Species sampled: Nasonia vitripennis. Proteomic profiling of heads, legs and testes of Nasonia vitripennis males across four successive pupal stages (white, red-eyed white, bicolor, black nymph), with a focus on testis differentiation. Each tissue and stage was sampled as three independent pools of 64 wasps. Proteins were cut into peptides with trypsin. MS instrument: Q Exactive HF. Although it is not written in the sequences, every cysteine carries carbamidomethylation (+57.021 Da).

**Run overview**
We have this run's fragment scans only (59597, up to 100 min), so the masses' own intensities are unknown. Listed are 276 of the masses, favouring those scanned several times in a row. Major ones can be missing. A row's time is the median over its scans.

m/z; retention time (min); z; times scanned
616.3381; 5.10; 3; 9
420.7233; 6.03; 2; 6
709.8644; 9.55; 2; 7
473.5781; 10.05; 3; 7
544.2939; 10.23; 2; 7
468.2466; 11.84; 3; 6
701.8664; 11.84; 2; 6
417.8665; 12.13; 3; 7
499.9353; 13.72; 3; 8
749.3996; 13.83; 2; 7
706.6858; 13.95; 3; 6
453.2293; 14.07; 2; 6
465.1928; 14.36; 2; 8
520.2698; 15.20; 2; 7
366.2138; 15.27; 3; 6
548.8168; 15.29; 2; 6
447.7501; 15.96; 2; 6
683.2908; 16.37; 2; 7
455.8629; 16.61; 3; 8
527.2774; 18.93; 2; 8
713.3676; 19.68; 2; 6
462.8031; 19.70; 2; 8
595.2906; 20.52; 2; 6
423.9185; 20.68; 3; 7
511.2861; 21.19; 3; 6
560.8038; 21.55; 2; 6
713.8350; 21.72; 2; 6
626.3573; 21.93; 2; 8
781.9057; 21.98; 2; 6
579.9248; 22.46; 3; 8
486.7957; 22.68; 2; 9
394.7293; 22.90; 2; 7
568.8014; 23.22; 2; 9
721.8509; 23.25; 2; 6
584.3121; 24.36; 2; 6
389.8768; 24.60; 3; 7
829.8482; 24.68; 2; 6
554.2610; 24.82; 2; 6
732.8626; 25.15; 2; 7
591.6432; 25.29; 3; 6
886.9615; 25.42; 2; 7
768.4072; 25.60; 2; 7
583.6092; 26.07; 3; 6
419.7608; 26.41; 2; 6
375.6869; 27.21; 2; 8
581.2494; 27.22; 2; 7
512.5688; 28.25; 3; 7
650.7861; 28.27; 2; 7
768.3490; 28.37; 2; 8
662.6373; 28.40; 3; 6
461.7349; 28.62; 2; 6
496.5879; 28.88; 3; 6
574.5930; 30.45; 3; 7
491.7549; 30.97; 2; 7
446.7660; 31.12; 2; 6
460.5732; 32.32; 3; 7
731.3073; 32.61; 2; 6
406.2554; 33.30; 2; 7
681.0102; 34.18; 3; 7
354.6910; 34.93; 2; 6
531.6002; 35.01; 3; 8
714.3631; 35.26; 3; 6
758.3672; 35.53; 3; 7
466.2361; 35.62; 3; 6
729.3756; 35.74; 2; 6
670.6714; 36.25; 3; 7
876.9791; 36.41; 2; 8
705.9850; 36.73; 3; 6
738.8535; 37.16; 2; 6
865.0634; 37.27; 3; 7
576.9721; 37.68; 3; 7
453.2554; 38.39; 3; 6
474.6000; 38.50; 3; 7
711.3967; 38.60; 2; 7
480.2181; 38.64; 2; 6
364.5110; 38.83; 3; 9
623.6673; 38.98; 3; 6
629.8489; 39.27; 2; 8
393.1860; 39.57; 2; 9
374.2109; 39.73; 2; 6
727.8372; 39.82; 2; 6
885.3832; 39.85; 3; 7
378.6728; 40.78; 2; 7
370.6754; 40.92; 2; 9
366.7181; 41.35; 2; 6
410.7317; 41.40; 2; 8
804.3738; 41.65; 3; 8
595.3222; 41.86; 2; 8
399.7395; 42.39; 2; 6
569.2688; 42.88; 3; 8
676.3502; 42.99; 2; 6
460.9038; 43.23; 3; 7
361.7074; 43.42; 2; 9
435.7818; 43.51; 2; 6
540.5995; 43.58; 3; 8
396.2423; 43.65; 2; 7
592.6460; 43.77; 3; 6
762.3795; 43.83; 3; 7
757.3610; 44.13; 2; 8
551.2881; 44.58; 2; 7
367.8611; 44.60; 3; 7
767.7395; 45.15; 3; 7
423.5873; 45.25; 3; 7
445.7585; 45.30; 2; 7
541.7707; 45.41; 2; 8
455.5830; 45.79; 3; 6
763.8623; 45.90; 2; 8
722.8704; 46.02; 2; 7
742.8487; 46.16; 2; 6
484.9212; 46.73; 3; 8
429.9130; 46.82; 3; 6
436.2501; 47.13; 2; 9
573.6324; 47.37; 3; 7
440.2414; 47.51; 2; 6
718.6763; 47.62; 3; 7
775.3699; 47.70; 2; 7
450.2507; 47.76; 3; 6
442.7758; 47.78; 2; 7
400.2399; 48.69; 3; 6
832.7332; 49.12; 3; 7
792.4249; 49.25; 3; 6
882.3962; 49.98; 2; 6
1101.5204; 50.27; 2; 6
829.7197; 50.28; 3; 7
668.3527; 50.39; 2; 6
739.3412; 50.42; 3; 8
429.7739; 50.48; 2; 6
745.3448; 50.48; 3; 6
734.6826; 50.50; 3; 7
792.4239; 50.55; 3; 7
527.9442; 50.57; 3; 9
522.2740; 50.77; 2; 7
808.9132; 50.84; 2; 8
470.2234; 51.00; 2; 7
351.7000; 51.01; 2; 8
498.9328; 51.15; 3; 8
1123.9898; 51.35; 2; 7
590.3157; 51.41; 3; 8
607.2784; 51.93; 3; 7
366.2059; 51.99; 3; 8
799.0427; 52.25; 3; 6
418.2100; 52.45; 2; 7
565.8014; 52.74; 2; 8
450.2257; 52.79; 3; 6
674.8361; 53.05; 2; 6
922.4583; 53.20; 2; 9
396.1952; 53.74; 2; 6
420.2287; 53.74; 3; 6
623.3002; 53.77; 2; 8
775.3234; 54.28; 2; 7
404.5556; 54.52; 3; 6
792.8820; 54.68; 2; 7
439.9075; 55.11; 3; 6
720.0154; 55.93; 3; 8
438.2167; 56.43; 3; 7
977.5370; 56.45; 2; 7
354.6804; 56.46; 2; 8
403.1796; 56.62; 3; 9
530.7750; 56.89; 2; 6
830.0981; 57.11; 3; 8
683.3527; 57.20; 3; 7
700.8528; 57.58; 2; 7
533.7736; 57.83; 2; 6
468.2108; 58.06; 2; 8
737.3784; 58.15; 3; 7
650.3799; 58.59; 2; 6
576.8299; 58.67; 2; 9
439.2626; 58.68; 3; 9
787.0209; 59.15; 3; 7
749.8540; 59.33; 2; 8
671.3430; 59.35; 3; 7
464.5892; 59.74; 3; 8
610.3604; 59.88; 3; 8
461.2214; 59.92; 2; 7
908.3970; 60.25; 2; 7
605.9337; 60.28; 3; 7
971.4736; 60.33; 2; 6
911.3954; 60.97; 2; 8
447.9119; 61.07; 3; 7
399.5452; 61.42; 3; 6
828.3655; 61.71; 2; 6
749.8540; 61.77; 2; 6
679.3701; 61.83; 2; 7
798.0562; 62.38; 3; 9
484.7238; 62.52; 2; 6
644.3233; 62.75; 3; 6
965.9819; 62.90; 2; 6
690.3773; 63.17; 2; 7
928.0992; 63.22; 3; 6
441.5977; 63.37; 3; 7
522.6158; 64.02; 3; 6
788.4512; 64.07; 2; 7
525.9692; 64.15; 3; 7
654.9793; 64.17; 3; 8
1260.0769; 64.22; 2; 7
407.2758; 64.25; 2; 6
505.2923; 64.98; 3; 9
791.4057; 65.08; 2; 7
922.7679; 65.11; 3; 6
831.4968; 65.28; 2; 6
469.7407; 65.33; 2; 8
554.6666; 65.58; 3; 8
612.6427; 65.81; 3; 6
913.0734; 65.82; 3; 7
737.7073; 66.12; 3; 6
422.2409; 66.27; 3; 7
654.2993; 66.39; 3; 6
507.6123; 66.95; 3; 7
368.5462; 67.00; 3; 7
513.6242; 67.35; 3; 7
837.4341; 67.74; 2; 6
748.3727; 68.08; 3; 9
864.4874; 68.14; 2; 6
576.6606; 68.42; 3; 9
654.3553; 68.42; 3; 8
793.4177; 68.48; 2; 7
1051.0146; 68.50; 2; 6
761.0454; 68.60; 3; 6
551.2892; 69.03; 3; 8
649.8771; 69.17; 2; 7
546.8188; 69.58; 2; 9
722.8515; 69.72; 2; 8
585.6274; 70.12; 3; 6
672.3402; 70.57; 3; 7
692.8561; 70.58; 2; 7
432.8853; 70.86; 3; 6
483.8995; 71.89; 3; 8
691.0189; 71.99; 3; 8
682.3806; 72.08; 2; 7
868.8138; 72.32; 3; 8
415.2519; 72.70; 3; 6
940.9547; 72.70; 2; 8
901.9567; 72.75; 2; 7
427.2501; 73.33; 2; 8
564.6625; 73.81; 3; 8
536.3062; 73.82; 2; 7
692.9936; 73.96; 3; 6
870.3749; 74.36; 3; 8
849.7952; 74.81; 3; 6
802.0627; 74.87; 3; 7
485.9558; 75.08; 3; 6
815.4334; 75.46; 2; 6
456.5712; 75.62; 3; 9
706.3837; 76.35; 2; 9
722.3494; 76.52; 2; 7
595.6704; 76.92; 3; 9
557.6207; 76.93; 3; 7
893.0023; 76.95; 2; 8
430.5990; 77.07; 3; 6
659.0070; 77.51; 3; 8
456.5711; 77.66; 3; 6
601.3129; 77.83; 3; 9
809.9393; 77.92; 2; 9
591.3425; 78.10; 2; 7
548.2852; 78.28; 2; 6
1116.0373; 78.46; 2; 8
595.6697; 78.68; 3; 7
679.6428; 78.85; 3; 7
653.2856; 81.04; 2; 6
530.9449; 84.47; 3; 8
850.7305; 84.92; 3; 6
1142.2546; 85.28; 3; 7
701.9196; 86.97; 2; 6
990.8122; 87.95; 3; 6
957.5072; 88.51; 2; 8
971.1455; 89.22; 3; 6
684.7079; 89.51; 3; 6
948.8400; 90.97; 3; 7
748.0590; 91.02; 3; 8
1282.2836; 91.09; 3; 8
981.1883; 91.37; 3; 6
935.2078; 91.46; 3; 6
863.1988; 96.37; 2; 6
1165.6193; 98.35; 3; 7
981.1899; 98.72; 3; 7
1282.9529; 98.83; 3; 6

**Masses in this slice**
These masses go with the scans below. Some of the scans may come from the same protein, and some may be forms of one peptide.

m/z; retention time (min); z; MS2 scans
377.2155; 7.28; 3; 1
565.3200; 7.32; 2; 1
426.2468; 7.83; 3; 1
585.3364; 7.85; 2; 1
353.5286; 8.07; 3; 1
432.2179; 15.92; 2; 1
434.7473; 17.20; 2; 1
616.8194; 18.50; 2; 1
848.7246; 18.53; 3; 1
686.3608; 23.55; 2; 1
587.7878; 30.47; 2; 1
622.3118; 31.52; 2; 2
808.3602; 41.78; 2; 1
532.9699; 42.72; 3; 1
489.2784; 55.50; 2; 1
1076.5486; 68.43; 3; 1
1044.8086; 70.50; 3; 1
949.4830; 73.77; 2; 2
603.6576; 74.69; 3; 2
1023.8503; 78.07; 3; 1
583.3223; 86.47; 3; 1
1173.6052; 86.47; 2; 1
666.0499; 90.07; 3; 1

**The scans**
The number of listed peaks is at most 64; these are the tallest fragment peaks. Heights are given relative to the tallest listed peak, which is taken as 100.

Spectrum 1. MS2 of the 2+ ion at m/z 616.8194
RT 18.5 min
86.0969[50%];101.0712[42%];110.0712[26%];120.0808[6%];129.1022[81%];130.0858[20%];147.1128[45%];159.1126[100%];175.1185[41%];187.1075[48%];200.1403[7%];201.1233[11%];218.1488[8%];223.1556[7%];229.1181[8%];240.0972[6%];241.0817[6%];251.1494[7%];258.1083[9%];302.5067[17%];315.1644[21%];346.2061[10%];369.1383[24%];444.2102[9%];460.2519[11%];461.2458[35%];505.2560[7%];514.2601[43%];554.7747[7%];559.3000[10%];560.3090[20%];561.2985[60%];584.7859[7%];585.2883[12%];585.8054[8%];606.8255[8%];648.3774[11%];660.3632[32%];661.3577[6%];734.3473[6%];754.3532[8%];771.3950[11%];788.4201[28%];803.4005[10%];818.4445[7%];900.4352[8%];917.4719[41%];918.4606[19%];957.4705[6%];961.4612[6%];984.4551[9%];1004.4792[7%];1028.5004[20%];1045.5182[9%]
What each peak is: {"y1 +K": 147.11, "y3 +AQ": 346.21, "y4 +N": 460.25, "y5 +T": 561.30, "y6 +V": 660.36, "y7 +Q": 788.42, "y8 +E": 917.47, "y9 +Q": 1045.52, "b2 +SV": 187.11, "b3 +Q": 315.16, "b4 +E": 444.21, "b9": 957.47, "y1-H2O": 129.10, "y1-NH3": 130.09, "y7-NH3": 771.40, "y8-NH3": 900.44, "y9-NH3": 1028.50, "y9-H2O 2+": 514.26, "a2": 159.11, "internal-VT": 201.12, "internal-QE-H2O": 240.10, "internal-QE": 258.11, "immonium Q": 101.07}
Leading candidate: SVQEQVTNAQK isolated at M+1
Probability correct: 0.99
Other contenders: none
Protein: Eukaryotic translation initiation factor 5B (A0A7M7QB88)

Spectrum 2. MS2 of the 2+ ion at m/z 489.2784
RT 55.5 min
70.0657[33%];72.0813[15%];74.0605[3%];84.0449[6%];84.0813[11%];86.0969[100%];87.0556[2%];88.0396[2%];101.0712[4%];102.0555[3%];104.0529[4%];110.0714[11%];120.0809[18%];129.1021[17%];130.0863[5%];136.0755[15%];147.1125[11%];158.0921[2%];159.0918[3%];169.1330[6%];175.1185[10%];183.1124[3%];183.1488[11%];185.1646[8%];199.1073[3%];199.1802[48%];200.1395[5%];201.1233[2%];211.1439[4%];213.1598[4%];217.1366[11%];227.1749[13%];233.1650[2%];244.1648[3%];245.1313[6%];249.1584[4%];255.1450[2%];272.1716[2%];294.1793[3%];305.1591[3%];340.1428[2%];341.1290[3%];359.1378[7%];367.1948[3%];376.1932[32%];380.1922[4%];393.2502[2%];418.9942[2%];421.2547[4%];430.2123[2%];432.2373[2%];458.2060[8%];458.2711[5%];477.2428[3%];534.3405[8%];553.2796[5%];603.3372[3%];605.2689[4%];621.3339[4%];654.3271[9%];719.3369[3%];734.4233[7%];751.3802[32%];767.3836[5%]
What each peak is: {"y1 +K": 147.11, "y2 +F": 294.18, "y3 +V": 393.25, "y4 +C": 553.28, "y5 +T": 654.33, "y6 +P": 751.38, "y6 2+": 376.19, "b2 +IL": 227.17, "y1-H2O": 129.10, "y1-NH3": 130.09, "a2": 199.18, "internal-LP-CO": 183.15, "internal-PT": 199.11, "internal-LP": 211.14, "internal-PTC-H2O": 341.13, "internal-PTC": 359.14, "internal-PTCV": 458.21, "immonium P": 70.07, "immonium V": 72.08, "immonium T": 74.06, "immonium K-NH3": 84.08, "immonium L/I": 86.10, "immonium F": 120.08}
Leading candidate: ILPTCVFK
Probability correct: 0.99
Other contenders: none
Protein: Eukaryotic translation initiation factor 5B (A0A7M7QB88)

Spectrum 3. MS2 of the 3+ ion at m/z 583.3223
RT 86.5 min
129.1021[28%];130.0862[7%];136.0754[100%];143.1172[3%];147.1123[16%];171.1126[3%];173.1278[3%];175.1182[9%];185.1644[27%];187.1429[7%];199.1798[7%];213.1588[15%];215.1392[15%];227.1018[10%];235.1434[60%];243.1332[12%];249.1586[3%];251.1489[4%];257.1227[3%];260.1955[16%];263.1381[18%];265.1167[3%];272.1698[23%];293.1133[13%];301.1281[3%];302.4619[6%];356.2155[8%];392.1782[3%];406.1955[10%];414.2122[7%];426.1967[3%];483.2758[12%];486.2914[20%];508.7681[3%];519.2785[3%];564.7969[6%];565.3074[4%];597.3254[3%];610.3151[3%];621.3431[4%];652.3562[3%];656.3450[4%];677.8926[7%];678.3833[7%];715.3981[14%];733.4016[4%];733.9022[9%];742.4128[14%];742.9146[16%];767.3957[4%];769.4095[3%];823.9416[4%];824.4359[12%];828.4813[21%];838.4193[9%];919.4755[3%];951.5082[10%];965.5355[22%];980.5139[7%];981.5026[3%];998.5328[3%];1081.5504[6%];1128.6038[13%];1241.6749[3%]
What each peak is: no ion series assigned
Leading candidate: no peptide assigned
Part of the spectrum fits: VYEILYHLTQPEIK, charge 3, m/z 582.65; its peaks: y1 147.11, y2 260.20, b2 263.14, y4 486.29, y6 715.40, y7 828.48, y8 965.54, y9 1128.60

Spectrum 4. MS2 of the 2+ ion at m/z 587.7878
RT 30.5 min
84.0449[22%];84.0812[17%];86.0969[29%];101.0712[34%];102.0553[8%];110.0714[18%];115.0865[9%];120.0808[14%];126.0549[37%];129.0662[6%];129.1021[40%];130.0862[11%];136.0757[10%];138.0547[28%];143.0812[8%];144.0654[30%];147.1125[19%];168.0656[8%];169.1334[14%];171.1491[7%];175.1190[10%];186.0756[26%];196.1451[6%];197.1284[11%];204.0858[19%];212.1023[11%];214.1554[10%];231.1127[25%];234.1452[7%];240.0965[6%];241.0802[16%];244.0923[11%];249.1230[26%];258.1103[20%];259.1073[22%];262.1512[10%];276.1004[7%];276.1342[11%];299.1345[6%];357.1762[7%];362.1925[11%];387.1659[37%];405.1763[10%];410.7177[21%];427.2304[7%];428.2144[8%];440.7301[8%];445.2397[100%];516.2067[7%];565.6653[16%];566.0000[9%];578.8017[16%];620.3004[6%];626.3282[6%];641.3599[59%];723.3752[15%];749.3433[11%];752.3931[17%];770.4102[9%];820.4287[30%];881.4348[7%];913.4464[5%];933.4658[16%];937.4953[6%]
What each peak is: {"y1 +K": 147.11, "y2 +S": 234.15, "y4 +PN": 445.24, "y6 +PV": 641.36, "y7 +E": 770.41, "b3 +EFQ": 405.18, "y1-H2O": 129.10, "y1-NH3": 130.09, "y4-H2O": 427.23, "y4-NH3": 428.21, "y7-H2O": 752.39, "y8-NH3": 881.43, "y8-H2O 2+": 440.73, "b2-H2O": 259.11, "b3-H2O": 387.17, "b4-H2O": 516.21, "a1": 102.06, "a2": 249.12, "internal-PNS": 299.13, "immonium E-H2O": 84.04, "immonium K-NH3": 84.08, "immonium Q": 101.07, "immonium F": 120.08}
Leading candidate: EFQEPVPNSK
Probability correct: 0.90
Other contenders: none
Protein: non-specific serine/threonine protein kinase (A0A7M7QDH4)

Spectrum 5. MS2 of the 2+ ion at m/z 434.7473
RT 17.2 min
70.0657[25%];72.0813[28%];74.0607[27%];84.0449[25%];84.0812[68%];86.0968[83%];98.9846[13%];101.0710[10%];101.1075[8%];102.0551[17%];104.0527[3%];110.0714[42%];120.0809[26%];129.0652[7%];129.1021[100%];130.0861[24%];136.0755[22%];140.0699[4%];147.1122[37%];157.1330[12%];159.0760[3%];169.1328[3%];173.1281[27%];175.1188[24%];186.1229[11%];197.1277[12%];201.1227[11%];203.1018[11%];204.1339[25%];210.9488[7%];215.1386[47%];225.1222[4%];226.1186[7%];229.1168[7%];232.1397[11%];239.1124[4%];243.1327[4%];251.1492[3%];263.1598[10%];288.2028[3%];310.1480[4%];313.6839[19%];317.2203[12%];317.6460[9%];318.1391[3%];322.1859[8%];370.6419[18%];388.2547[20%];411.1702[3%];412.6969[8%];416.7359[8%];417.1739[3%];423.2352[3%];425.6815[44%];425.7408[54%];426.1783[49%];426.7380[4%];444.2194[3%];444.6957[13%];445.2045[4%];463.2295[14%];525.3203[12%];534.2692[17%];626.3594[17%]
What each peak is: {"y1 +K": 147.11, "y2 +G": 204.13, "y3 +L": 317.22, "y4 +A": 388.25, "y5 2+ +H": 263.16, "y6 +T": 626.36, "y6 2+": 313.68, "b2 +EL": 243.13, "y1-H2O": 129.10, "y1-NH3": 130.09, "y2-H2O": 186.12, "b2-H2O": 225.12, "b4-H2O": 463.23, "b5-H2O": 534.27, "a1": 102.06, "a2": 215.14, "prec-H2O 2+": 425.74, "internal-THA": 310.15, "internal-HAL": 322.19, "internal-LTHA": 423.24, "immonium T": 74.06, "immonium E-H2O": 84.04, "immonium K-NH3": 84.08, "immonium L/I": 86.10, "immonium K": 101.11, "immonium H": 110.07}
Leading candidate: ELTHALGK
Probability correct: 0.99
Other contenders: none
Protein: Eukaryotic translation initiation factor 5B (A0A7M7QB88)

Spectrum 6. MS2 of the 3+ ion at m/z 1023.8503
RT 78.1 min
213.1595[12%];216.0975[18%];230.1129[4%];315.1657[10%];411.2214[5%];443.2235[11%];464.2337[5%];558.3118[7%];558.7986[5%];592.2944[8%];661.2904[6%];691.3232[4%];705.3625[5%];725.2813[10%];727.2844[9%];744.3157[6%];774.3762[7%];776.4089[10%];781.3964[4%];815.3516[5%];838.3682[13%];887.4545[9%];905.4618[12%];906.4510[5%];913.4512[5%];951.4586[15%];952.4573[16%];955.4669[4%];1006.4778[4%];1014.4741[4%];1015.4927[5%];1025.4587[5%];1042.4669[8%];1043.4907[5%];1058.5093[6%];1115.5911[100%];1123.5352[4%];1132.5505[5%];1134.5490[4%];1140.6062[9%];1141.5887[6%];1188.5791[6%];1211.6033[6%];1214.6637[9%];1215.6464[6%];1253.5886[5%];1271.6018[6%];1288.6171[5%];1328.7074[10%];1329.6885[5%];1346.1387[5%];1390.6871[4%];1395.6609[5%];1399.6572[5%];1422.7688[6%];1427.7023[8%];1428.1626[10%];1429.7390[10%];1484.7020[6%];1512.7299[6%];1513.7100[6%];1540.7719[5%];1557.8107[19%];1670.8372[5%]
What each peak is: {"y4": 464.23, "y5 +Q": 592.29, "y7 +AI": 776.41, "y8 +E": 905.46, "y10 +PI": 1115.59, "y11 +V": 1214.66, "y12 +N": 1328.71, "y13 +T": 1429.74, "y15 +GA": 1557.81, "b2 +TN": 216.10, "b3 +V": 315.17, "b4 +Q": 443.22, "b7 +DGE": 744.32, "b8 +A": 815.35, "b11 +GGI": 1042.47, "b13 +TQ": 1271.60, "b14 +Q": 1399.66, "b15 +I": 1512.73, "y8-H2O": 887.45, "y15-NH3": 1540.77, "b7-NH3": 727.28, "b11-NH3": 1025.46, "b13-H2O": 1253.59, "internal-TQ": 230.11, "internal-PIEA": 411.22}
Leading candidate: TNVQDGEAGGITQQIGATNVPIEAIQESTK
Probability correct: 0.99
Other contenders: none
Protein: Eukaryotic translation initiation factor 5B (A0A7M7QB88)

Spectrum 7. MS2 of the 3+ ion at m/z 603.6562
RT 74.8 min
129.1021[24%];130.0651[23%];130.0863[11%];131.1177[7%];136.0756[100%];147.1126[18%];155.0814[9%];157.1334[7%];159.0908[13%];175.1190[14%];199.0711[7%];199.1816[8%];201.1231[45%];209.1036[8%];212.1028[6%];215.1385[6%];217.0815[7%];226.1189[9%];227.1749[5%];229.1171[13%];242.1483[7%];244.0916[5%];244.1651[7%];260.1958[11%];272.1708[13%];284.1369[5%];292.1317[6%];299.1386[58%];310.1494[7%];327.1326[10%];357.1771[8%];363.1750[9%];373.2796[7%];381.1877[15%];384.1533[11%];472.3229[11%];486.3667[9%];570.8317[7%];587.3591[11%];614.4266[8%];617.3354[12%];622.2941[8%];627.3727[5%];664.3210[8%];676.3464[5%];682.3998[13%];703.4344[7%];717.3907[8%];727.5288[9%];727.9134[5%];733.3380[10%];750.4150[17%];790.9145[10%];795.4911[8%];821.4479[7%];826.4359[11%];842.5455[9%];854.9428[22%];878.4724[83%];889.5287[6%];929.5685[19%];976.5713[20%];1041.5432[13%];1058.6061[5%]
What each peak is: {"y1 +K": 147.11, "y2 +I": 260.20, "y3 +L": 373.28, "y4 +L": 486.37, "y5 +Q": 614.43, "y7 +DL": 842.55, "y8 +S": 929.57, "y9 +E": 1058.61, "y13 2+": 750.42, "b2 +AH": 209.10, "b3 +T": 310.15, "b4 +A": 381.19, "b6 +PW": 664.32, "y1-H2O": 129.10, "y1-NH3": 130.09, "b4-H2O": 363.18, "b7-H2O": 733.34, "internal-DLQ": 357.18, "immonium W": 159.09}
Leading candidate: AHTAPWSESDLQLLIK
Probability correct: 0.99
Other contenders: none
Protein: DnaJ homolog subfamily C member 2 (A0A7M7LLS8)
Further peaks fit a co-eluting peptide: YYGAYDLLAR, charge 2, m/z 602.80; its peaks: y1 175.12, b2 327.13, b3 384.15, y4 472.32, y7 821.45, y8 878.47, y9 1041.54

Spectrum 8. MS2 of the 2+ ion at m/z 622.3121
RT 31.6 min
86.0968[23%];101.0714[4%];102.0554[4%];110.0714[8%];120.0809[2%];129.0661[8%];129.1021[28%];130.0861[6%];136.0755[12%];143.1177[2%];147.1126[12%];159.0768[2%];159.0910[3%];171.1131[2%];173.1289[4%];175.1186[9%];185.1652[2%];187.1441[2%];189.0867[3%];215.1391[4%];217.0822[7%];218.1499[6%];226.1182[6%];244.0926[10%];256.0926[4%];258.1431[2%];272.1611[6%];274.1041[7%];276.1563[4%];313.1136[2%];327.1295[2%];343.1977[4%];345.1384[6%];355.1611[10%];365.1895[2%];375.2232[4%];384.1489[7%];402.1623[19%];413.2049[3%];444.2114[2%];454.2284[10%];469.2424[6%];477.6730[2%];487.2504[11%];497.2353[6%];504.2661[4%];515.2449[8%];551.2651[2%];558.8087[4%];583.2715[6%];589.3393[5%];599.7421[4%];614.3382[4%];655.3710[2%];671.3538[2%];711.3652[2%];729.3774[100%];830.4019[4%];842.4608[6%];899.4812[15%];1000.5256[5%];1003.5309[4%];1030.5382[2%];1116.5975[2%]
What each peak is: {"y1 +K": 147.11, "y2 +E": 276.16, "y3 +V": 375.22, "y4 +E": 504.27, "y6 +PQ": 729.38, "y6 2+": 365.19, "y7 +I": 842.46, "y8 +G": 899.48, "y9 +T": 1000.53, "b2 +AG": 129.07, "b3 +D": 244.09, "b4 +T": 345.14, "b5 +G": 402.16, "b6 +I": 515.24, "y1-H2O": 129.10, "y1-NH3": 130.09, "y2-H2O": 258.14, "y6-H2O": 711.37, "b4-H2O": 327.13, "b5-H2O": 384.15, "b6-H2O": 497.24, "a2": 101.07, "a6": 487.25, "internal-GI-CO": 143.12, "internal-TG": 159.08, "internal-GI": 171.11, "internal-DT-CO": 189.09, "internal-DT": 217.08, "internal-PQ": 226.12, "internal-GDT-H2O": 256.09, "internal-TGI": 272.16, "internal-GDT": 274.10, "internal-PQE": 355.16, "internal-PQEV": 454.23, "internal-PQEVE": 583.27, "immonium L/I": 86.10, "immonium E": 102.06}
Leading candidate: AGDTGIPQEVEK
Probability correct: 0.99
Other contenders: none
Protein: Eukaryotic translation initiation factor 5B (A0A7M7QB88)

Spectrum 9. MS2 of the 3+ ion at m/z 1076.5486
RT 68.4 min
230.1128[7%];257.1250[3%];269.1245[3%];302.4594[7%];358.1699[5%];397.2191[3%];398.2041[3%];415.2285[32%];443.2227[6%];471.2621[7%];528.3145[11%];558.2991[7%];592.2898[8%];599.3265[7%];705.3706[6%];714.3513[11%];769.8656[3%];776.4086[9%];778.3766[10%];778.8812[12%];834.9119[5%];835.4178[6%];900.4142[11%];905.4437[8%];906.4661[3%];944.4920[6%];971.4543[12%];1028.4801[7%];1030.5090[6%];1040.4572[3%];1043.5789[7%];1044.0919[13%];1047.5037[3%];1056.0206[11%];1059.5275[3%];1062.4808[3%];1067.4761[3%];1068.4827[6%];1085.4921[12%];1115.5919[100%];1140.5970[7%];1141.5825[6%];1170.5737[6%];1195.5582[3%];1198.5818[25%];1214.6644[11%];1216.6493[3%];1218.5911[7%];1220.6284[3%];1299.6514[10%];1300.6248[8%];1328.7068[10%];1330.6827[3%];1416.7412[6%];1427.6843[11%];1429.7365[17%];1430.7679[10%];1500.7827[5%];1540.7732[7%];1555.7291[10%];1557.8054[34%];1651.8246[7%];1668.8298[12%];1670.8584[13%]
What each peak is: {"y5": 592.29, "y6 +I": 705.37, "y7 +A": 776.41, "y8 +E": 905.44, "y10 +PI": 1115.59, "y10 2+": 558.30, "y11 +V": 1214.66, "y12 +N": 1328.71, "y13 +T": 1429.74, "y14 +A": 1500.78, "y15 +G": 1557.81, "b4": 471.26, "b5 +Q": 599.33, "b6 +D": 714.35, "b8 +GE": 900.41, "b9 +A": 971.45, "b10 +G": 1028.48, "b11 +G": 1085.49, "b12 +I": 1198.58, "b13 +T": 1299.65, "b14 +Q": 1427.68, "b15 +Q": 1555.73, "b15 2+": 778.38, "b16 +I": 1668.83, "b16 2+": 834.91, "b21 2+": 1056.02, "y15-NH3": 1540.77, "b11-H2O": 1067.48, "b11-NH3": 1068.48, "b15-NH3 2+": 769.87, "b16-NH3": 1651.82, "b21-NH3 2+": 1047.50, "internal-TQ": 230.11, "internal-QQ": 257.13, "internal-TQQ": 358.17, "internal-TNVQ": 443.22, "b15 2+ iso1": 778.88, "b16 2+ iso1": 835.42}
Leading candidate: RTNVQDGEAGGITQQIGATNVPIEAIQESTK isolated at M+2
Probability correct: 0.99
Other contenders: none
Protein: Eukaryotic translation initiation factor 5B (A0A7M7QB88)

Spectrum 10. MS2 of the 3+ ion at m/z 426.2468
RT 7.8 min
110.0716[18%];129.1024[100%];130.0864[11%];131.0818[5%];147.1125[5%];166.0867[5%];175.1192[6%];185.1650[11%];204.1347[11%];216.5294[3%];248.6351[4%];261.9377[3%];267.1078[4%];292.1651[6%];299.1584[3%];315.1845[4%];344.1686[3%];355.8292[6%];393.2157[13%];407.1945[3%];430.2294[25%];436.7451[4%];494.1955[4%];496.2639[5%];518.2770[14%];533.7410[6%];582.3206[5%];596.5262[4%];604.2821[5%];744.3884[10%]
What each peak is: {"y1 +K": 147.11, "y2 +G": 204.13, "y4 +PE": 430.23, "y6 2+ +AK": 315.18, "y7 +D": 744.39, "y8 2+ +K": 436.75, "y9 2+ +Y": 518.28, "y10 2+ +K": 582.32, "y1-H2O": 129.10, "y1-NH3": 130.09, "internal-YKD": 407.19}
Leading candidate: LKYKDAKPEGK
Probability correct: 0.99
Other contenders: none
Protein: Large ribosomal subunit protein uL15 (100122886, A0A7M7GCN3)

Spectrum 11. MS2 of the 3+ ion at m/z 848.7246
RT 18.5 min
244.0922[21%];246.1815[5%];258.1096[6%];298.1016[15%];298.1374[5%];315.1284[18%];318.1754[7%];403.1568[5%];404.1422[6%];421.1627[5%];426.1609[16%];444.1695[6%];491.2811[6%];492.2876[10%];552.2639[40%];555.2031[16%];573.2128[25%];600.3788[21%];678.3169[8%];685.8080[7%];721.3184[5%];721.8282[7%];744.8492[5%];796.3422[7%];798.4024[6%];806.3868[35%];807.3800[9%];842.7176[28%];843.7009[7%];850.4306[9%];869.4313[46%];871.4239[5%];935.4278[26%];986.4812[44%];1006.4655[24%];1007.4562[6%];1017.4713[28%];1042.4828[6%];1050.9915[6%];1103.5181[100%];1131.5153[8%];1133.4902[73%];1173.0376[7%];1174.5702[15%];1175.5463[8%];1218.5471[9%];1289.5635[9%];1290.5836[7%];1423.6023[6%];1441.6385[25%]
What each peak is: {"y2 +VK": 246.18, "y5 +GST": 491.28, "y8 +GEE": 806.39, "y9 +E": 935.43, "y10 +A": 1006.47, "y11 +P": 1103.52, "y11 2+": 552.26, "y12 +A": 1174.57, "y13 +D": 1289.56, "y15 2+ +KA": 744.85, "y19 2+": 986.48, "y20 2+ +E": 1050.99, "b4": 444.17, "b5 +E": 573.21, "b12 2+": 685.81, "b13 +A": 1441.64, "b13 2+": 721.32, "y20-NH3 2+": 1042.48, "b3-H2O": 298.10, "b4-H2O": 426.16, "b5-H2O": 555.20, "prec-H2O 3+": 842.72, "internal-DQ": 244.09, "internal-QE": 258.11, "internal-PAE": 298.14, "internal-ADQ": 315.13}
Leading candidate: EADQEPEKEKADAPAEGEEGSTVK
Probability correct: 0.90
Other contenders: none
Protein: Eukaryotic translation initiation factor 5B (A0A7M7QB88)

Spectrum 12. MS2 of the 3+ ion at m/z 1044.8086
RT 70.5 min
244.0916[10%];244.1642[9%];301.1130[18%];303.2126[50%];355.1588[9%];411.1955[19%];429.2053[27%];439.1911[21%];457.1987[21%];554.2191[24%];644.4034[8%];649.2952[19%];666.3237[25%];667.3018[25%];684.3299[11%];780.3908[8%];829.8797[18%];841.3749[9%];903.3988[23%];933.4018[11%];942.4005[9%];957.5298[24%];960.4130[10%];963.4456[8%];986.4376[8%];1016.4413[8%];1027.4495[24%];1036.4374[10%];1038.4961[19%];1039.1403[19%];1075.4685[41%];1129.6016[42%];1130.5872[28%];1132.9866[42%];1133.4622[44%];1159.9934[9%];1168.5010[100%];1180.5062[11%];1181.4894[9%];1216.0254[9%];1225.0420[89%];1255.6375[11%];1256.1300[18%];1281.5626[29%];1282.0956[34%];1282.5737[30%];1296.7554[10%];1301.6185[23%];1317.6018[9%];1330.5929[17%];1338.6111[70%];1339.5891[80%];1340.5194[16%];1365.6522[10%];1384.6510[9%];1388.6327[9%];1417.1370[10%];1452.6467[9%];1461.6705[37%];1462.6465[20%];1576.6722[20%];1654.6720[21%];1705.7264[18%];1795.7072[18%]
What each peak is: {"y2 +RK": 303.21, "y5 +LLD": 644.40, "y8 +NAQ": 957.53, "y10 +GD": 1129.60, "y12 +GD": 1301.62, "y13 +C": 1461.67, "y14 +D": 1576.67, "y15 +E": 1705.73, "y17 2+ +DV": 960.41, "y19 2+ +TE": 1075.47, "y20 2+ +D": 1132.99, "y21 2+ +A": 1168.50, "y22 2+ +L": 1225.04, "y23 2+ +L": 1281.56, "y24 2+ +N": 1338.61, "b4": 301.11, "b6 +GV": 457.20, "b8 +NL": 684.33, "y18-NH3 2+": 1016.44, "y21-NH3 2+": 1159.99, "y22-H2O 2+": 1216.03, "b6-H2O": 439.19, "b7-NH3": 554.22, "b8-H2O": 666.32, "b8-NH3": 667.30, "b9-NH3": 780.39, "a6": 429.21, "prec-NH3 3+": 1039.14, "internal-GGE": 244.09}
Leading candidate: GGGEGVNLLADTEDVEDCGDGDNAQLLDRK
Probability correct: 0.99
Other contenders: none
Protein: non-specific serine/threonine protein kinase (A0A7M7QDH4)

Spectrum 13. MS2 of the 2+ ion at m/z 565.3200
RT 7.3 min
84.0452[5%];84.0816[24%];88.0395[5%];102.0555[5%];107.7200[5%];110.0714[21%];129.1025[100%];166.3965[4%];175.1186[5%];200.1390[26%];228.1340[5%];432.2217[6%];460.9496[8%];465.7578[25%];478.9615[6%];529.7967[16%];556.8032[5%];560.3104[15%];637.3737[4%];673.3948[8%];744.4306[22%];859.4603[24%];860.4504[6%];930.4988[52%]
What each peak is: {"y1 +R": 175.12, "y3 +QE": 432.22, "y4 +K": 560.31, "y5 +L": 673.39, "y6 +A": 744.43, "y7 +D": 859.46, "y8 +A": 930.50, "y8 2+": 465.76, "y9 2+ +K": 529.80, "b2 +AK": 200.14, "prec-NH3 2+": 556.80, "immonium E-H2O": 84.05, "immonium K-NH3": 84.08, "immonium D": 88.04, "immonium E": 102.06}
Leading candidate: AKADALKQER
Probability correct: 0.99
Other contenders: none
Protein: DnaJ homolog subfamily C member 2 (A0A7M7LLS8)

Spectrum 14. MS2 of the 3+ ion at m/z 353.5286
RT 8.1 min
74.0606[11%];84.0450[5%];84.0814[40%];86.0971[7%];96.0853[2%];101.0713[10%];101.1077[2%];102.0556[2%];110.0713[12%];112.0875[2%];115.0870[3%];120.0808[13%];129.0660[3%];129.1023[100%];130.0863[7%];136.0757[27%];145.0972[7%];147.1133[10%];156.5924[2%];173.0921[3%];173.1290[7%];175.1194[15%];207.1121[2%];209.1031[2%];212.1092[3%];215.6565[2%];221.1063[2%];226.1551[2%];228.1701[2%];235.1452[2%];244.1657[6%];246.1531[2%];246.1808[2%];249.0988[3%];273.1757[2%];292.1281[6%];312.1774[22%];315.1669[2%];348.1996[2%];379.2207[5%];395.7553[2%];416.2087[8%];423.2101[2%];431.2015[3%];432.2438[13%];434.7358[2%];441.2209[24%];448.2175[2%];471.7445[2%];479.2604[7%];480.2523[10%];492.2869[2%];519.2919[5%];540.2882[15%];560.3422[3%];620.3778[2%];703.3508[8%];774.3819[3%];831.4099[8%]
What each peak is: {"y1 +R": 175.12, "y2 +H": 312.18, "y2 2+": 156.59, "y3 +E": 441.22, "y4 +V": 540.29, "y5 +Y": 703.35, "y6 +A": 774.38, "y7 +G": 831.41, "y7 2+": 416.21, "y8 2+ +K": 480.25, "b2 +VK": 228.17, "b5 +GAY": 519.29, "y3-H2O": 423.21, "y3-H2O 2+": 212.11, "y8-NH3 2+": 471.74, "internal-GAY": 292.13, "immonium E-H2O": 84.05, "immonium K-NH3": 84.08, "immonium K": 101.11, "immonium E": 102.06, "immonium H": 110.07, "immonium R-NH3": 112.09, "immonium Y": 136.08}
Leading candidate: VKGAYVEHR
Probability correct: 0.99
Other contenders: none
Protein: Eukaryotic translation initiation factor 5B (A0A7M7QB88)

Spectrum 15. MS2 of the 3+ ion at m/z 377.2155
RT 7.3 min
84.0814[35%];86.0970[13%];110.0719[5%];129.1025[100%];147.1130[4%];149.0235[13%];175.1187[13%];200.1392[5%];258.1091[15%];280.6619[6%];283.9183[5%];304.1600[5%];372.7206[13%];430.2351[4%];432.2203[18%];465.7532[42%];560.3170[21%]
The same neutral mass as scan 13, in a different charge state and at about the same time. Recurring here: that scan's b2, y1, y3, y4 and y8 2+.
What each peak is: {"y1 +R": 175.12, "y2 +E": 304.16, "y3 +Q": 432.22, "y4 +K": 560.32, "y4 2+": 280.66, "y6 2+ +AL": 372.72, "y7 2+ +D": 430.24, "y8 2+ +A": 465.75, "b2 +AK": 200.14, "internal-QE": 258.11, "immonium K-NH3": 84.08, "immonium L/I": 86.10}
Leading candidate: AKADALKQER
Probability correct: 0.99
Other contenders: none
Protein: DnaJ homolog subfamily C member 2 (A0A7M7LLS8)

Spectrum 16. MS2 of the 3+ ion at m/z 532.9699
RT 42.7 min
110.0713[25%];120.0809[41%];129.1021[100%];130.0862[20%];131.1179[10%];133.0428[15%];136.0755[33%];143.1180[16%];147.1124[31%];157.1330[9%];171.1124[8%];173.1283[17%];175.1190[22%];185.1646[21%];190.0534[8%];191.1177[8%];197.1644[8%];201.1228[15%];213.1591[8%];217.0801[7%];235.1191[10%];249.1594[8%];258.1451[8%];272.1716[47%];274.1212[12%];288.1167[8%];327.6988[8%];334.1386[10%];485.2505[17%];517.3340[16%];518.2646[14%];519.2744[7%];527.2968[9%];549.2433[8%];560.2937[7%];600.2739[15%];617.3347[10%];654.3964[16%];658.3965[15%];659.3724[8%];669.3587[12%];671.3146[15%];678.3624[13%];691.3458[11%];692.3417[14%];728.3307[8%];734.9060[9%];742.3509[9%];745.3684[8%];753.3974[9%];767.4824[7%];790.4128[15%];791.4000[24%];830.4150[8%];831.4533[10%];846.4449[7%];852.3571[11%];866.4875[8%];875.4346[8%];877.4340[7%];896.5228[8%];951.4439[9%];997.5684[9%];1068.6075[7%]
What each peak is: {"y1 +K": 147.11, "y5": 517.33, "y6 +H": 654.40, "y6 2+": 327.70, "y7 +L": 767.48, "y8 +E": 896.52, "y9 +T": 997.57, "y10 +A": 1068.61, "y13 2+ +ASE": 678.36, "y14 2+ +L": 734.91, "b13 2+": 669.36, "y1-H2O": 129.10, "y1-NH3": 130.09, "prec-NH3 3+": 527.30, "internal-SLG": 258.15, "immonium H": 110.07}
Leading candidate: KLASEATELHSLGLK
Probability correct: 0.99
Other contenders: none
Protein: non-specific serine/threonine protein kinase (A0A7M7QDH4)

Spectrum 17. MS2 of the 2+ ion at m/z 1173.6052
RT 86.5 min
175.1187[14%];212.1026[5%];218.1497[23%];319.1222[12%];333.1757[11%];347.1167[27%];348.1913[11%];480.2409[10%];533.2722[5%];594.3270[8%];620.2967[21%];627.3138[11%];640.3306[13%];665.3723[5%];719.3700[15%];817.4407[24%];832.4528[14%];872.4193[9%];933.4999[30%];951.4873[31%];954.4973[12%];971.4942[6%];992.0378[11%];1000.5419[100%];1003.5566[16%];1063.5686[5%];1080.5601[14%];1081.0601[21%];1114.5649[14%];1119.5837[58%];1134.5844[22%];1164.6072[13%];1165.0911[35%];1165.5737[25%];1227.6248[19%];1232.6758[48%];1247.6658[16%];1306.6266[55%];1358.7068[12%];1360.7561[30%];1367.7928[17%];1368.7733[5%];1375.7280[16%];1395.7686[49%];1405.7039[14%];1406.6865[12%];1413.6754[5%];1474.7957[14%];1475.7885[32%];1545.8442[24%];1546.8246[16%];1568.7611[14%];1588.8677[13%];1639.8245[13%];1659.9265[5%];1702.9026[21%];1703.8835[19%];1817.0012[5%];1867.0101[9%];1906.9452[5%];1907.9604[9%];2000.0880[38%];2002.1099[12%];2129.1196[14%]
What each peak is: {"y1 +R": 175.12, "y4 +EQT": 533.27, "y5 +S": 620.30, "y6 +V": 719.37, "y7 +L": 832.45, "y8 +T": 933.50, "y9 +W": 1119.58, "y10 +L": 1232.68, "y11 +K": 1360.76, "y12 +D": 1475.79, "y13 +L": 1588.87, "y14 +N": 1702.90, "y17 +PSL": 2000.09, "y17 2+": 1000.54, "y18 2+ +C": 1080.56, "b2 +WC": 347.12, "b10": 1227.62, "y17-NH3 2+": 992.04, "a2": 319.12, "prec-H2O 2+": 1164.61, "prec-NH3 2+": 1165.09, "internal-PSLNLD": 640.33, "y18 2+ iso1": 1081.06}
Leading candidate: WCPSLNLDKLWTLVSEQTR
Probability correct: 0.99
Other contenders: none
Protein: Large ribosomal subunit protein uL15 (100122886, A0A7M7GCN3)
Further peaks fit a co-eluting peptide: YIRLPAIYEIYPNLFFDAK, charge 2, m/z 1173.63; its peaks: y2 218.15, y3 333.18, y5 627.31, y8 951.49, b11 1395.77, b15 1867.01, b17 2129.12

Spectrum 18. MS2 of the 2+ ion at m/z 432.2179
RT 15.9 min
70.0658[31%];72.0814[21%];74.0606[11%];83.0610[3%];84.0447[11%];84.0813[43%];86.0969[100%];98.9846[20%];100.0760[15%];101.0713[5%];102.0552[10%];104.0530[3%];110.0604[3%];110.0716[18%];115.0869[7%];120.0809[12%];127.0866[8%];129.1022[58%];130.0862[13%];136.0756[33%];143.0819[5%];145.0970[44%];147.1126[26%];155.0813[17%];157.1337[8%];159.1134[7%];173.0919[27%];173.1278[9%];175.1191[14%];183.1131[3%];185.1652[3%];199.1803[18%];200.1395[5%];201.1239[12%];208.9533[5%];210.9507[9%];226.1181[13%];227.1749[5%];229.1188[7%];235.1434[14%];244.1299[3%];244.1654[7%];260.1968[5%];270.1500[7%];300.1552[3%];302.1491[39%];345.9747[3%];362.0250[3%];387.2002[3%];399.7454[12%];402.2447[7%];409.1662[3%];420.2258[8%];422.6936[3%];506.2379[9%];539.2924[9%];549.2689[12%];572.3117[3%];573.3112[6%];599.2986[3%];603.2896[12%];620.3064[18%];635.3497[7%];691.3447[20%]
What each peak is: {"y1 +K": 147.11, "y2 +L": 260.20, "y3 +C": 420.23, "y4 +E": 549.27, "y5 +A": 620.31, "y6 +A": 691.34, "b2 +AT": 173.09, "b3 +A": 244.13, "y1-H2O": 129.10, "y1-NH3": 130.09, "b2-H2O": 155.08, "b3-H2O": 226.12, "a2": 145.10, "internal-AA-CO": 115.09, "internal-AA": 143.08, "immonium T": 74.06, "immonium E-H2O": 84.04, "immonium K-NH3": 84.08, "immonium L/I": 86.10, "immonium E": 102.06}
Leading candidate: ATAAECLK
Probability correct: 0.99
Other contenders: none
Protein: non-specific serine/threonine protein kinase (A0A7M7QDH4)

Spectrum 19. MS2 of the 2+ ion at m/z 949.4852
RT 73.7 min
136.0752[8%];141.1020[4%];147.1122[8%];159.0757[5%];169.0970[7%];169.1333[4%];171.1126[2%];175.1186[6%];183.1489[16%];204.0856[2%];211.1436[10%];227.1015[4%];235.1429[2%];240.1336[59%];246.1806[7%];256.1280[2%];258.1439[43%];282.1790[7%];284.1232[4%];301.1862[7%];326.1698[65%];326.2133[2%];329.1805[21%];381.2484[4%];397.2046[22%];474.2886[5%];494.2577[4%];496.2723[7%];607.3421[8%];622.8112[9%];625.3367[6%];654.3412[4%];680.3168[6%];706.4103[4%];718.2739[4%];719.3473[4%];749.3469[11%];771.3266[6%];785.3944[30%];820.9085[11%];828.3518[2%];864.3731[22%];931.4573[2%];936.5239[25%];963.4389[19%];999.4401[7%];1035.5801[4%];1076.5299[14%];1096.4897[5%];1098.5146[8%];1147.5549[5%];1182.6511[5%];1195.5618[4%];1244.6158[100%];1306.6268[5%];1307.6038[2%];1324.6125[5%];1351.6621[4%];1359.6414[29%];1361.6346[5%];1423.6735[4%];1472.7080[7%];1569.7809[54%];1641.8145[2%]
What each peak is: {"y1 +K": 147.11, "y2 +V": 246.18, "y4 +VE": 474.29, "y6 +CD": 749.35, "y7 +D": 864.37, "y8 +V": 963.44, "y9 +L": 1076.53, "y10 +A": 1147.55, "y11 +P": 1244.62, "y11 2+": 622.81, "y12 +D": 1359.64, "y12 2+": 680.32, "y13 +L": 1472.71, "y14 +P": 1569.78, "y14 2+": 785.39, "y15 2+ +A": 820.91, "b2 +AS": 159.08, "b3 +V": 258.14, "b4 +A": 329.18, "b7 +PLD": 654.34, "b3-H2O": 240.13, "a4": 301.19, "internal-AP-CO": 141.10, "internal-AP": 169.10, "internal-VA": 171.11, "internal-PL-CO": 183.15, "internal-PL": 211.14, "internal-APL": 282.18, "internal-DPA": 284.12, "internal-PLD": 326.17, "internal-VAPL": 381.25, "internal-APLD": 397.20, "internal-PLDPA": 494.26, "internal-PALVD": 496.27, "internal-PLDPAL": 607.34}
Leading candidate: ASVAPLDPALVDCDVEVK
Probability correct: 0.99
Other contenders: none
Protein: non-specific serine/threonine protein kinase (A0A7M7QDH4)

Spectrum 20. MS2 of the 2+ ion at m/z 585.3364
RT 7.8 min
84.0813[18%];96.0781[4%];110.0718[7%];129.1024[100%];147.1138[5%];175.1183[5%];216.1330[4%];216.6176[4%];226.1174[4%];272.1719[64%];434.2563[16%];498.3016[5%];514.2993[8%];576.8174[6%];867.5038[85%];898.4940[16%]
What each peak is: {"y1 +R": 175.12, "y2 +P": 272.17, "y4 +LE": 514.30, "y7 +PQK": 867.50, "y7 2+": 434.26, "y8 2+ +K": 498.30, "b8": 898.49, "prec-NH3 2+": 576.82, "internal-SK": 216.13, "internal-PQ": 226.12, "immonium K-NH3": 84.08}
Leading candidate: SSKPQKLEPR
Probability correct: 0.95
Other contenders: none
Protein: Eukaryotic translation initiation factor 5B (A0A7M7QB88)

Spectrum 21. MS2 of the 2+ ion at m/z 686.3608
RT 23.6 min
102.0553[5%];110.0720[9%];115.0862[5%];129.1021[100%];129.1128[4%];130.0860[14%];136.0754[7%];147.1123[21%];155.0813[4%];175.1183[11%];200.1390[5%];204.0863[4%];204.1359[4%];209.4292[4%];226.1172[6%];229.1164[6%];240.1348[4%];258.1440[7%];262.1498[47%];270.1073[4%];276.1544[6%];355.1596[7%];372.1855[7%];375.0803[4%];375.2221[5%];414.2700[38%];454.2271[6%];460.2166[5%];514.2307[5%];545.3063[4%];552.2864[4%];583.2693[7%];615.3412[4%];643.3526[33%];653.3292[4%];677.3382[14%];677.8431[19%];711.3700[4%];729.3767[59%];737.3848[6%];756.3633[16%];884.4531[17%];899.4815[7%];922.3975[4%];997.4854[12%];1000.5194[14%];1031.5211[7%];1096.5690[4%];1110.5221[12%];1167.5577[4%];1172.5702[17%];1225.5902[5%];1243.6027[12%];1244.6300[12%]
Relative to scan 8, the neutral mass is about 128.10 Da heavier. Shared peaks include that scan's y1, y2, y3, y6, y8 and y9. Shifted by that mass: scan 8's b3 to 372.19 (b4 here).
What each peak is: {"y1 +K": 147.11, "y2 +E": 276.15, "y3 +V": 375.22, "y6 +PQE": 729.38, "y8 +GI": 899.48, "y9 +T": 1000.52, "y11 +GD": 1172.57, "y12 +A": 1243.60, "b2 +KA": 200.14, "b4 +GD": 372.19, "b10": 997.49, "b11 +V": 1096.57, "b12 +E": 1225.59, "y1-H2O": 129.10, "y1-NH3": 130.09, "y2-H2O": 258.14, "y6-H2O": 711.37, "b3-NH3": 240.13, "b4-NH3": 355.16, "prec-NH3 2+": 677.84, "internal-PQEV": 454.23, "internal-PQEVE": 583.27, "immonium E": 102.06}
Leading candidate: KAGDTGIPQEVEK
Probability correct: 0.99
Other contenders: none
Protein: Eukaryotic translation initiation factor 5B (A0A7M7QB88)

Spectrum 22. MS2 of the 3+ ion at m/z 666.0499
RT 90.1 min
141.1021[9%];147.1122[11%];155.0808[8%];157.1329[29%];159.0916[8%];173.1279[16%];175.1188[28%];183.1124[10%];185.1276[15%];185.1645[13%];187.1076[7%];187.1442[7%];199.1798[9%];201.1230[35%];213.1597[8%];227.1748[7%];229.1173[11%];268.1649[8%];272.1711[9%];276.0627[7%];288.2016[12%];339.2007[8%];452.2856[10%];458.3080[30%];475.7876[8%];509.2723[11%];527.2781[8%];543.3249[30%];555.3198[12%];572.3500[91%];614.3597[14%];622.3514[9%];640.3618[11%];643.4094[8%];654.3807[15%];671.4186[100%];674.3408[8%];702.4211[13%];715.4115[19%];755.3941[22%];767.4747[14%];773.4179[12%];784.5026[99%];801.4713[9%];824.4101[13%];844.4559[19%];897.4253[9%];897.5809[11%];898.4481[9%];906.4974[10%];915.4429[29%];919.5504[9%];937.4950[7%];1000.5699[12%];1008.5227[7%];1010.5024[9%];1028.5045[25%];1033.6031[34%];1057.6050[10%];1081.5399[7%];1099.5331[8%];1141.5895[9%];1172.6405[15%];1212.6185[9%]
What each peak is: {"y1 +R": 175.12, "y2 +L": 288.20, "y4 +GI": 458.31, "y5 +N": 572.35, "y6 +V": 671.42, "y7 +L": 784.50, "y8 +I": 897.58, "y9 +C": 1057.61, "y10 +D": 1172.64, "y17 2+": 906.50, "b2 +AL": 185.13, "b4 +PG": 339.20, "b5 +L": 452.29, "b11": 1099.53, "b12 +I": 1212.62, "y5-NH3": 555.32, "y6-NH3": 654.38, "y7-NH3": 767.47, "b11-H2O": 1081.54, "a2": 157.13, "internal-PG": 155.08, "internal-LV-CO": 185.16, "internal-IL-CO": 199.18, "internal-ID-CO": 201.12, "internal-LV": 213.16, "internal-IL": 227.17, "internal-ID": 229.12, "internal-LPG": 268.16, "internal-DC": 276.06, "internal-PGLGTT": 527.28}
Leading candidate: ALPGLGTTIDCILVNGILR
Probability correct: 0.99
Other contenders: none
Protein: Eukaryotic translation initiation factor 5B (A0A7M7QB88)

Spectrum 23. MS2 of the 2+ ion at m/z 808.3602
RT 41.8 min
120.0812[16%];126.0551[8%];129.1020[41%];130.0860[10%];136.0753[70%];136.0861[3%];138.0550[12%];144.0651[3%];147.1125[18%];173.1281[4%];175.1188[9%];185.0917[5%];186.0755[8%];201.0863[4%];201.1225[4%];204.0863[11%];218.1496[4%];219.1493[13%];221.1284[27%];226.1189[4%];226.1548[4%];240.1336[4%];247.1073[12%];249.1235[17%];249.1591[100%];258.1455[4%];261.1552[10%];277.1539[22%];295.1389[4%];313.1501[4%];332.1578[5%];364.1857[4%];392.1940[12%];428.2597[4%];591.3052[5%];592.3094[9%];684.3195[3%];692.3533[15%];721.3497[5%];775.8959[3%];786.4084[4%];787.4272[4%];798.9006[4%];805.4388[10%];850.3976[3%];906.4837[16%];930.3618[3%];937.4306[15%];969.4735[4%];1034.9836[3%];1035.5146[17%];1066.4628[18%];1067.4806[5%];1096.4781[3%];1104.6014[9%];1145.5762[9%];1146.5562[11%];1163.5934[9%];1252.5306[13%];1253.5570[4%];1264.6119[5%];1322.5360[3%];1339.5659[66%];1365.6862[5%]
What each peak is: {"y1 +K": 147.11, "y2 +N": 261.16, "y3 +M": 392.19, "y5 +SI": 592.31, "y6 +E": 721.35, "y7 +E": 850.40, "y8 +S": 937.43, "y9 +E": 1066.46, "y11 +GE": 1252.53, "y12 +S": 1339.57, "b2 +YI": 277.15, "b3 +S": 364.19, "y1-H2O": 129.10, "y1-NH3": 130.09, "y12-NH3": 1322.54, "a2": 249.16, "internal-IS-CO": 173.13, "internal-IS": 201.12, "internal-ISG-H2O": 240.13, "internal-ISG": 258.15, "immonium Y": 136.08}
Leading candidate: YISGEESEESIMNK
Probability correct: 0.99
Other contenders: none
Protein: EF-hand domain-containing protein (100116214, A0A7M7T7J1)
Further peaks fit a co-eluting peptide: TFTTQETITNATSAK, charge 2, m/z 807.41; its peaks: y2 218.15, b2 249.12, y6 591.31, y7 692.35, y8 805.44, y9 906.48, y11 1163.59, y13 1365.69

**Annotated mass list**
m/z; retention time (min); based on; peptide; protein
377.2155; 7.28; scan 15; AKADALKQER; DnaJ homolog subfamily C member 2 (A0A7M7LLS8)
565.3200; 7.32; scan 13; AKADALKQER; DnaJ homolog subfamily C member 2 (A0A7M7LLS8)
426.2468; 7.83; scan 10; LKYKDAKPEGK; Large ribosomal subunit protein uL15 (A0A7M7GCN3)
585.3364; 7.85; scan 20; SSKPQKLEPR; Eukaryotic translation initiation factor 5B (A0A7M7QB88)
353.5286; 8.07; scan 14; VKGAYVEHR; Eukaryotic translation initiation factor 5B (A0A7M7QB88)
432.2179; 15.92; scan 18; ATAAECLK; non-specific serine/threonine protein kinase (A0A7M7QDH4)
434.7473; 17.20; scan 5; ELTHALGK; Eukaryotic translation initiation factor 5B (A0A7M7QB88)
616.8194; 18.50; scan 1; SVQEQVTNAQK isolated at M+1; Eukaryotic translation initiation factor 5B (A0A7M7QB88)
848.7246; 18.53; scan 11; EADQEPEKEKADAPAEGEEGSTVK; Eukaryotic translation initiation factor 5B (A0A7M7QB88)
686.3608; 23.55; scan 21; KAGDTGIPQEVEK; Eukaryotic translation initiation factor 5B (A0A7M7QB88)
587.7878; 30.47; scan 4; EFQEPVPNSK; non-specific serine/threonine protein kinase (A0A7M7QDH4)
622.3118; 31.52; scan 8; AGDTGIPQEVEK; Eukaryotic translation initiation factor 5B (A0A7M7QB88)
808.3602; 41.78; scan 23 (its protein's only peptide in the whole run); YISGEESEESIMNK; EF-hand domain-containing protein (A0A7M7T7J1) (rests on one peptide)
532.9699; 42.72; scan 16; KLASEATELHSLGLK; non-specific serine/threonine protein kinase (A0A7M7QDH4)
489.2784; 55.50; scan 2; ILPTCVFK; Eukaryotic translation initiation factor 5B (A0A7M7QB88)
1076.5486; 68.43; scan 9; RTNVQDGEAGGITQQIGATNVPIEAIQESTK isolated at M+2; Eukaryotic translation initiation factor 5B (A0A7M7QB88)
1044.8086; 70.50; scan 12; GGGEGVNLLADTEDVEDCGDGDNAQLLDRK; non-specific serine/threonine protein kinase (A0A7M7QDH4)
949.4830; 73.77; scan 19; ASVAPLDPALVDCDVEVK; non-specific serine/threonine protein kinase (A0A7M7QDH4)
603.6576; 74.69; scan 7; AHTAPWSESDLQLLIK; DnaJ homolog subfamily C member 2 (A0A7M7LLS8)
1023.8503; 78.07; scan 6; TNVQDGEAGGITQQIGATNVPIEAIQESTK; Eukaryotic translation initiation factor 5B (A0A7M7QB88)
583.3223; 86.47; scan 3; no label; -
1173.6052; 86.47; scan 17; WCPSLNLDKLWTLVSEQTR; Large ribosomal subunit protein uL15 (A0A7M7GCN3)
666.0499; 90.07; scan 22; ALPGLGTTIDCILVNGILR; Eukaryotic translation initiation factor 5B (A0A7M7QB88)

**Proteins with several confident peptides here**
- Scans 1, 2, 5, 6, 8, 9, 11, 14, 20, 21 and 22: 11 peptides of Eukaryotic translation initiation factor 5B (A0A7M7QB88). These scans cover residues 313-322, 361-371, 384-407, 435-447, 783-813, 995-1013, 1045-1053, 1096-1103 and 1226-1233 of its 1350 residues.
- Scans 4, 12, 16, 18 and 19: 5 peptides of non-specific serine/threonine protein kinase (A0A7M7QDH4). These scans cover residues 303-317, 329-338, 530-559, 564-581 and 729-736 of its 770 residues.
- Scans 7, 13 and 15: 2 peptides of DnaJ homolog subfamily C member 2 (A0A7M7LLS8). These scans cover residues 332-341 and 440-455 of its 629 residues.
- Scans 10 and 17: 2 peptides of Large ribosomal subunit protein uL15 (100122886, A0A7M7GCN3). These scans cover residues 69-98 of its 149 residues.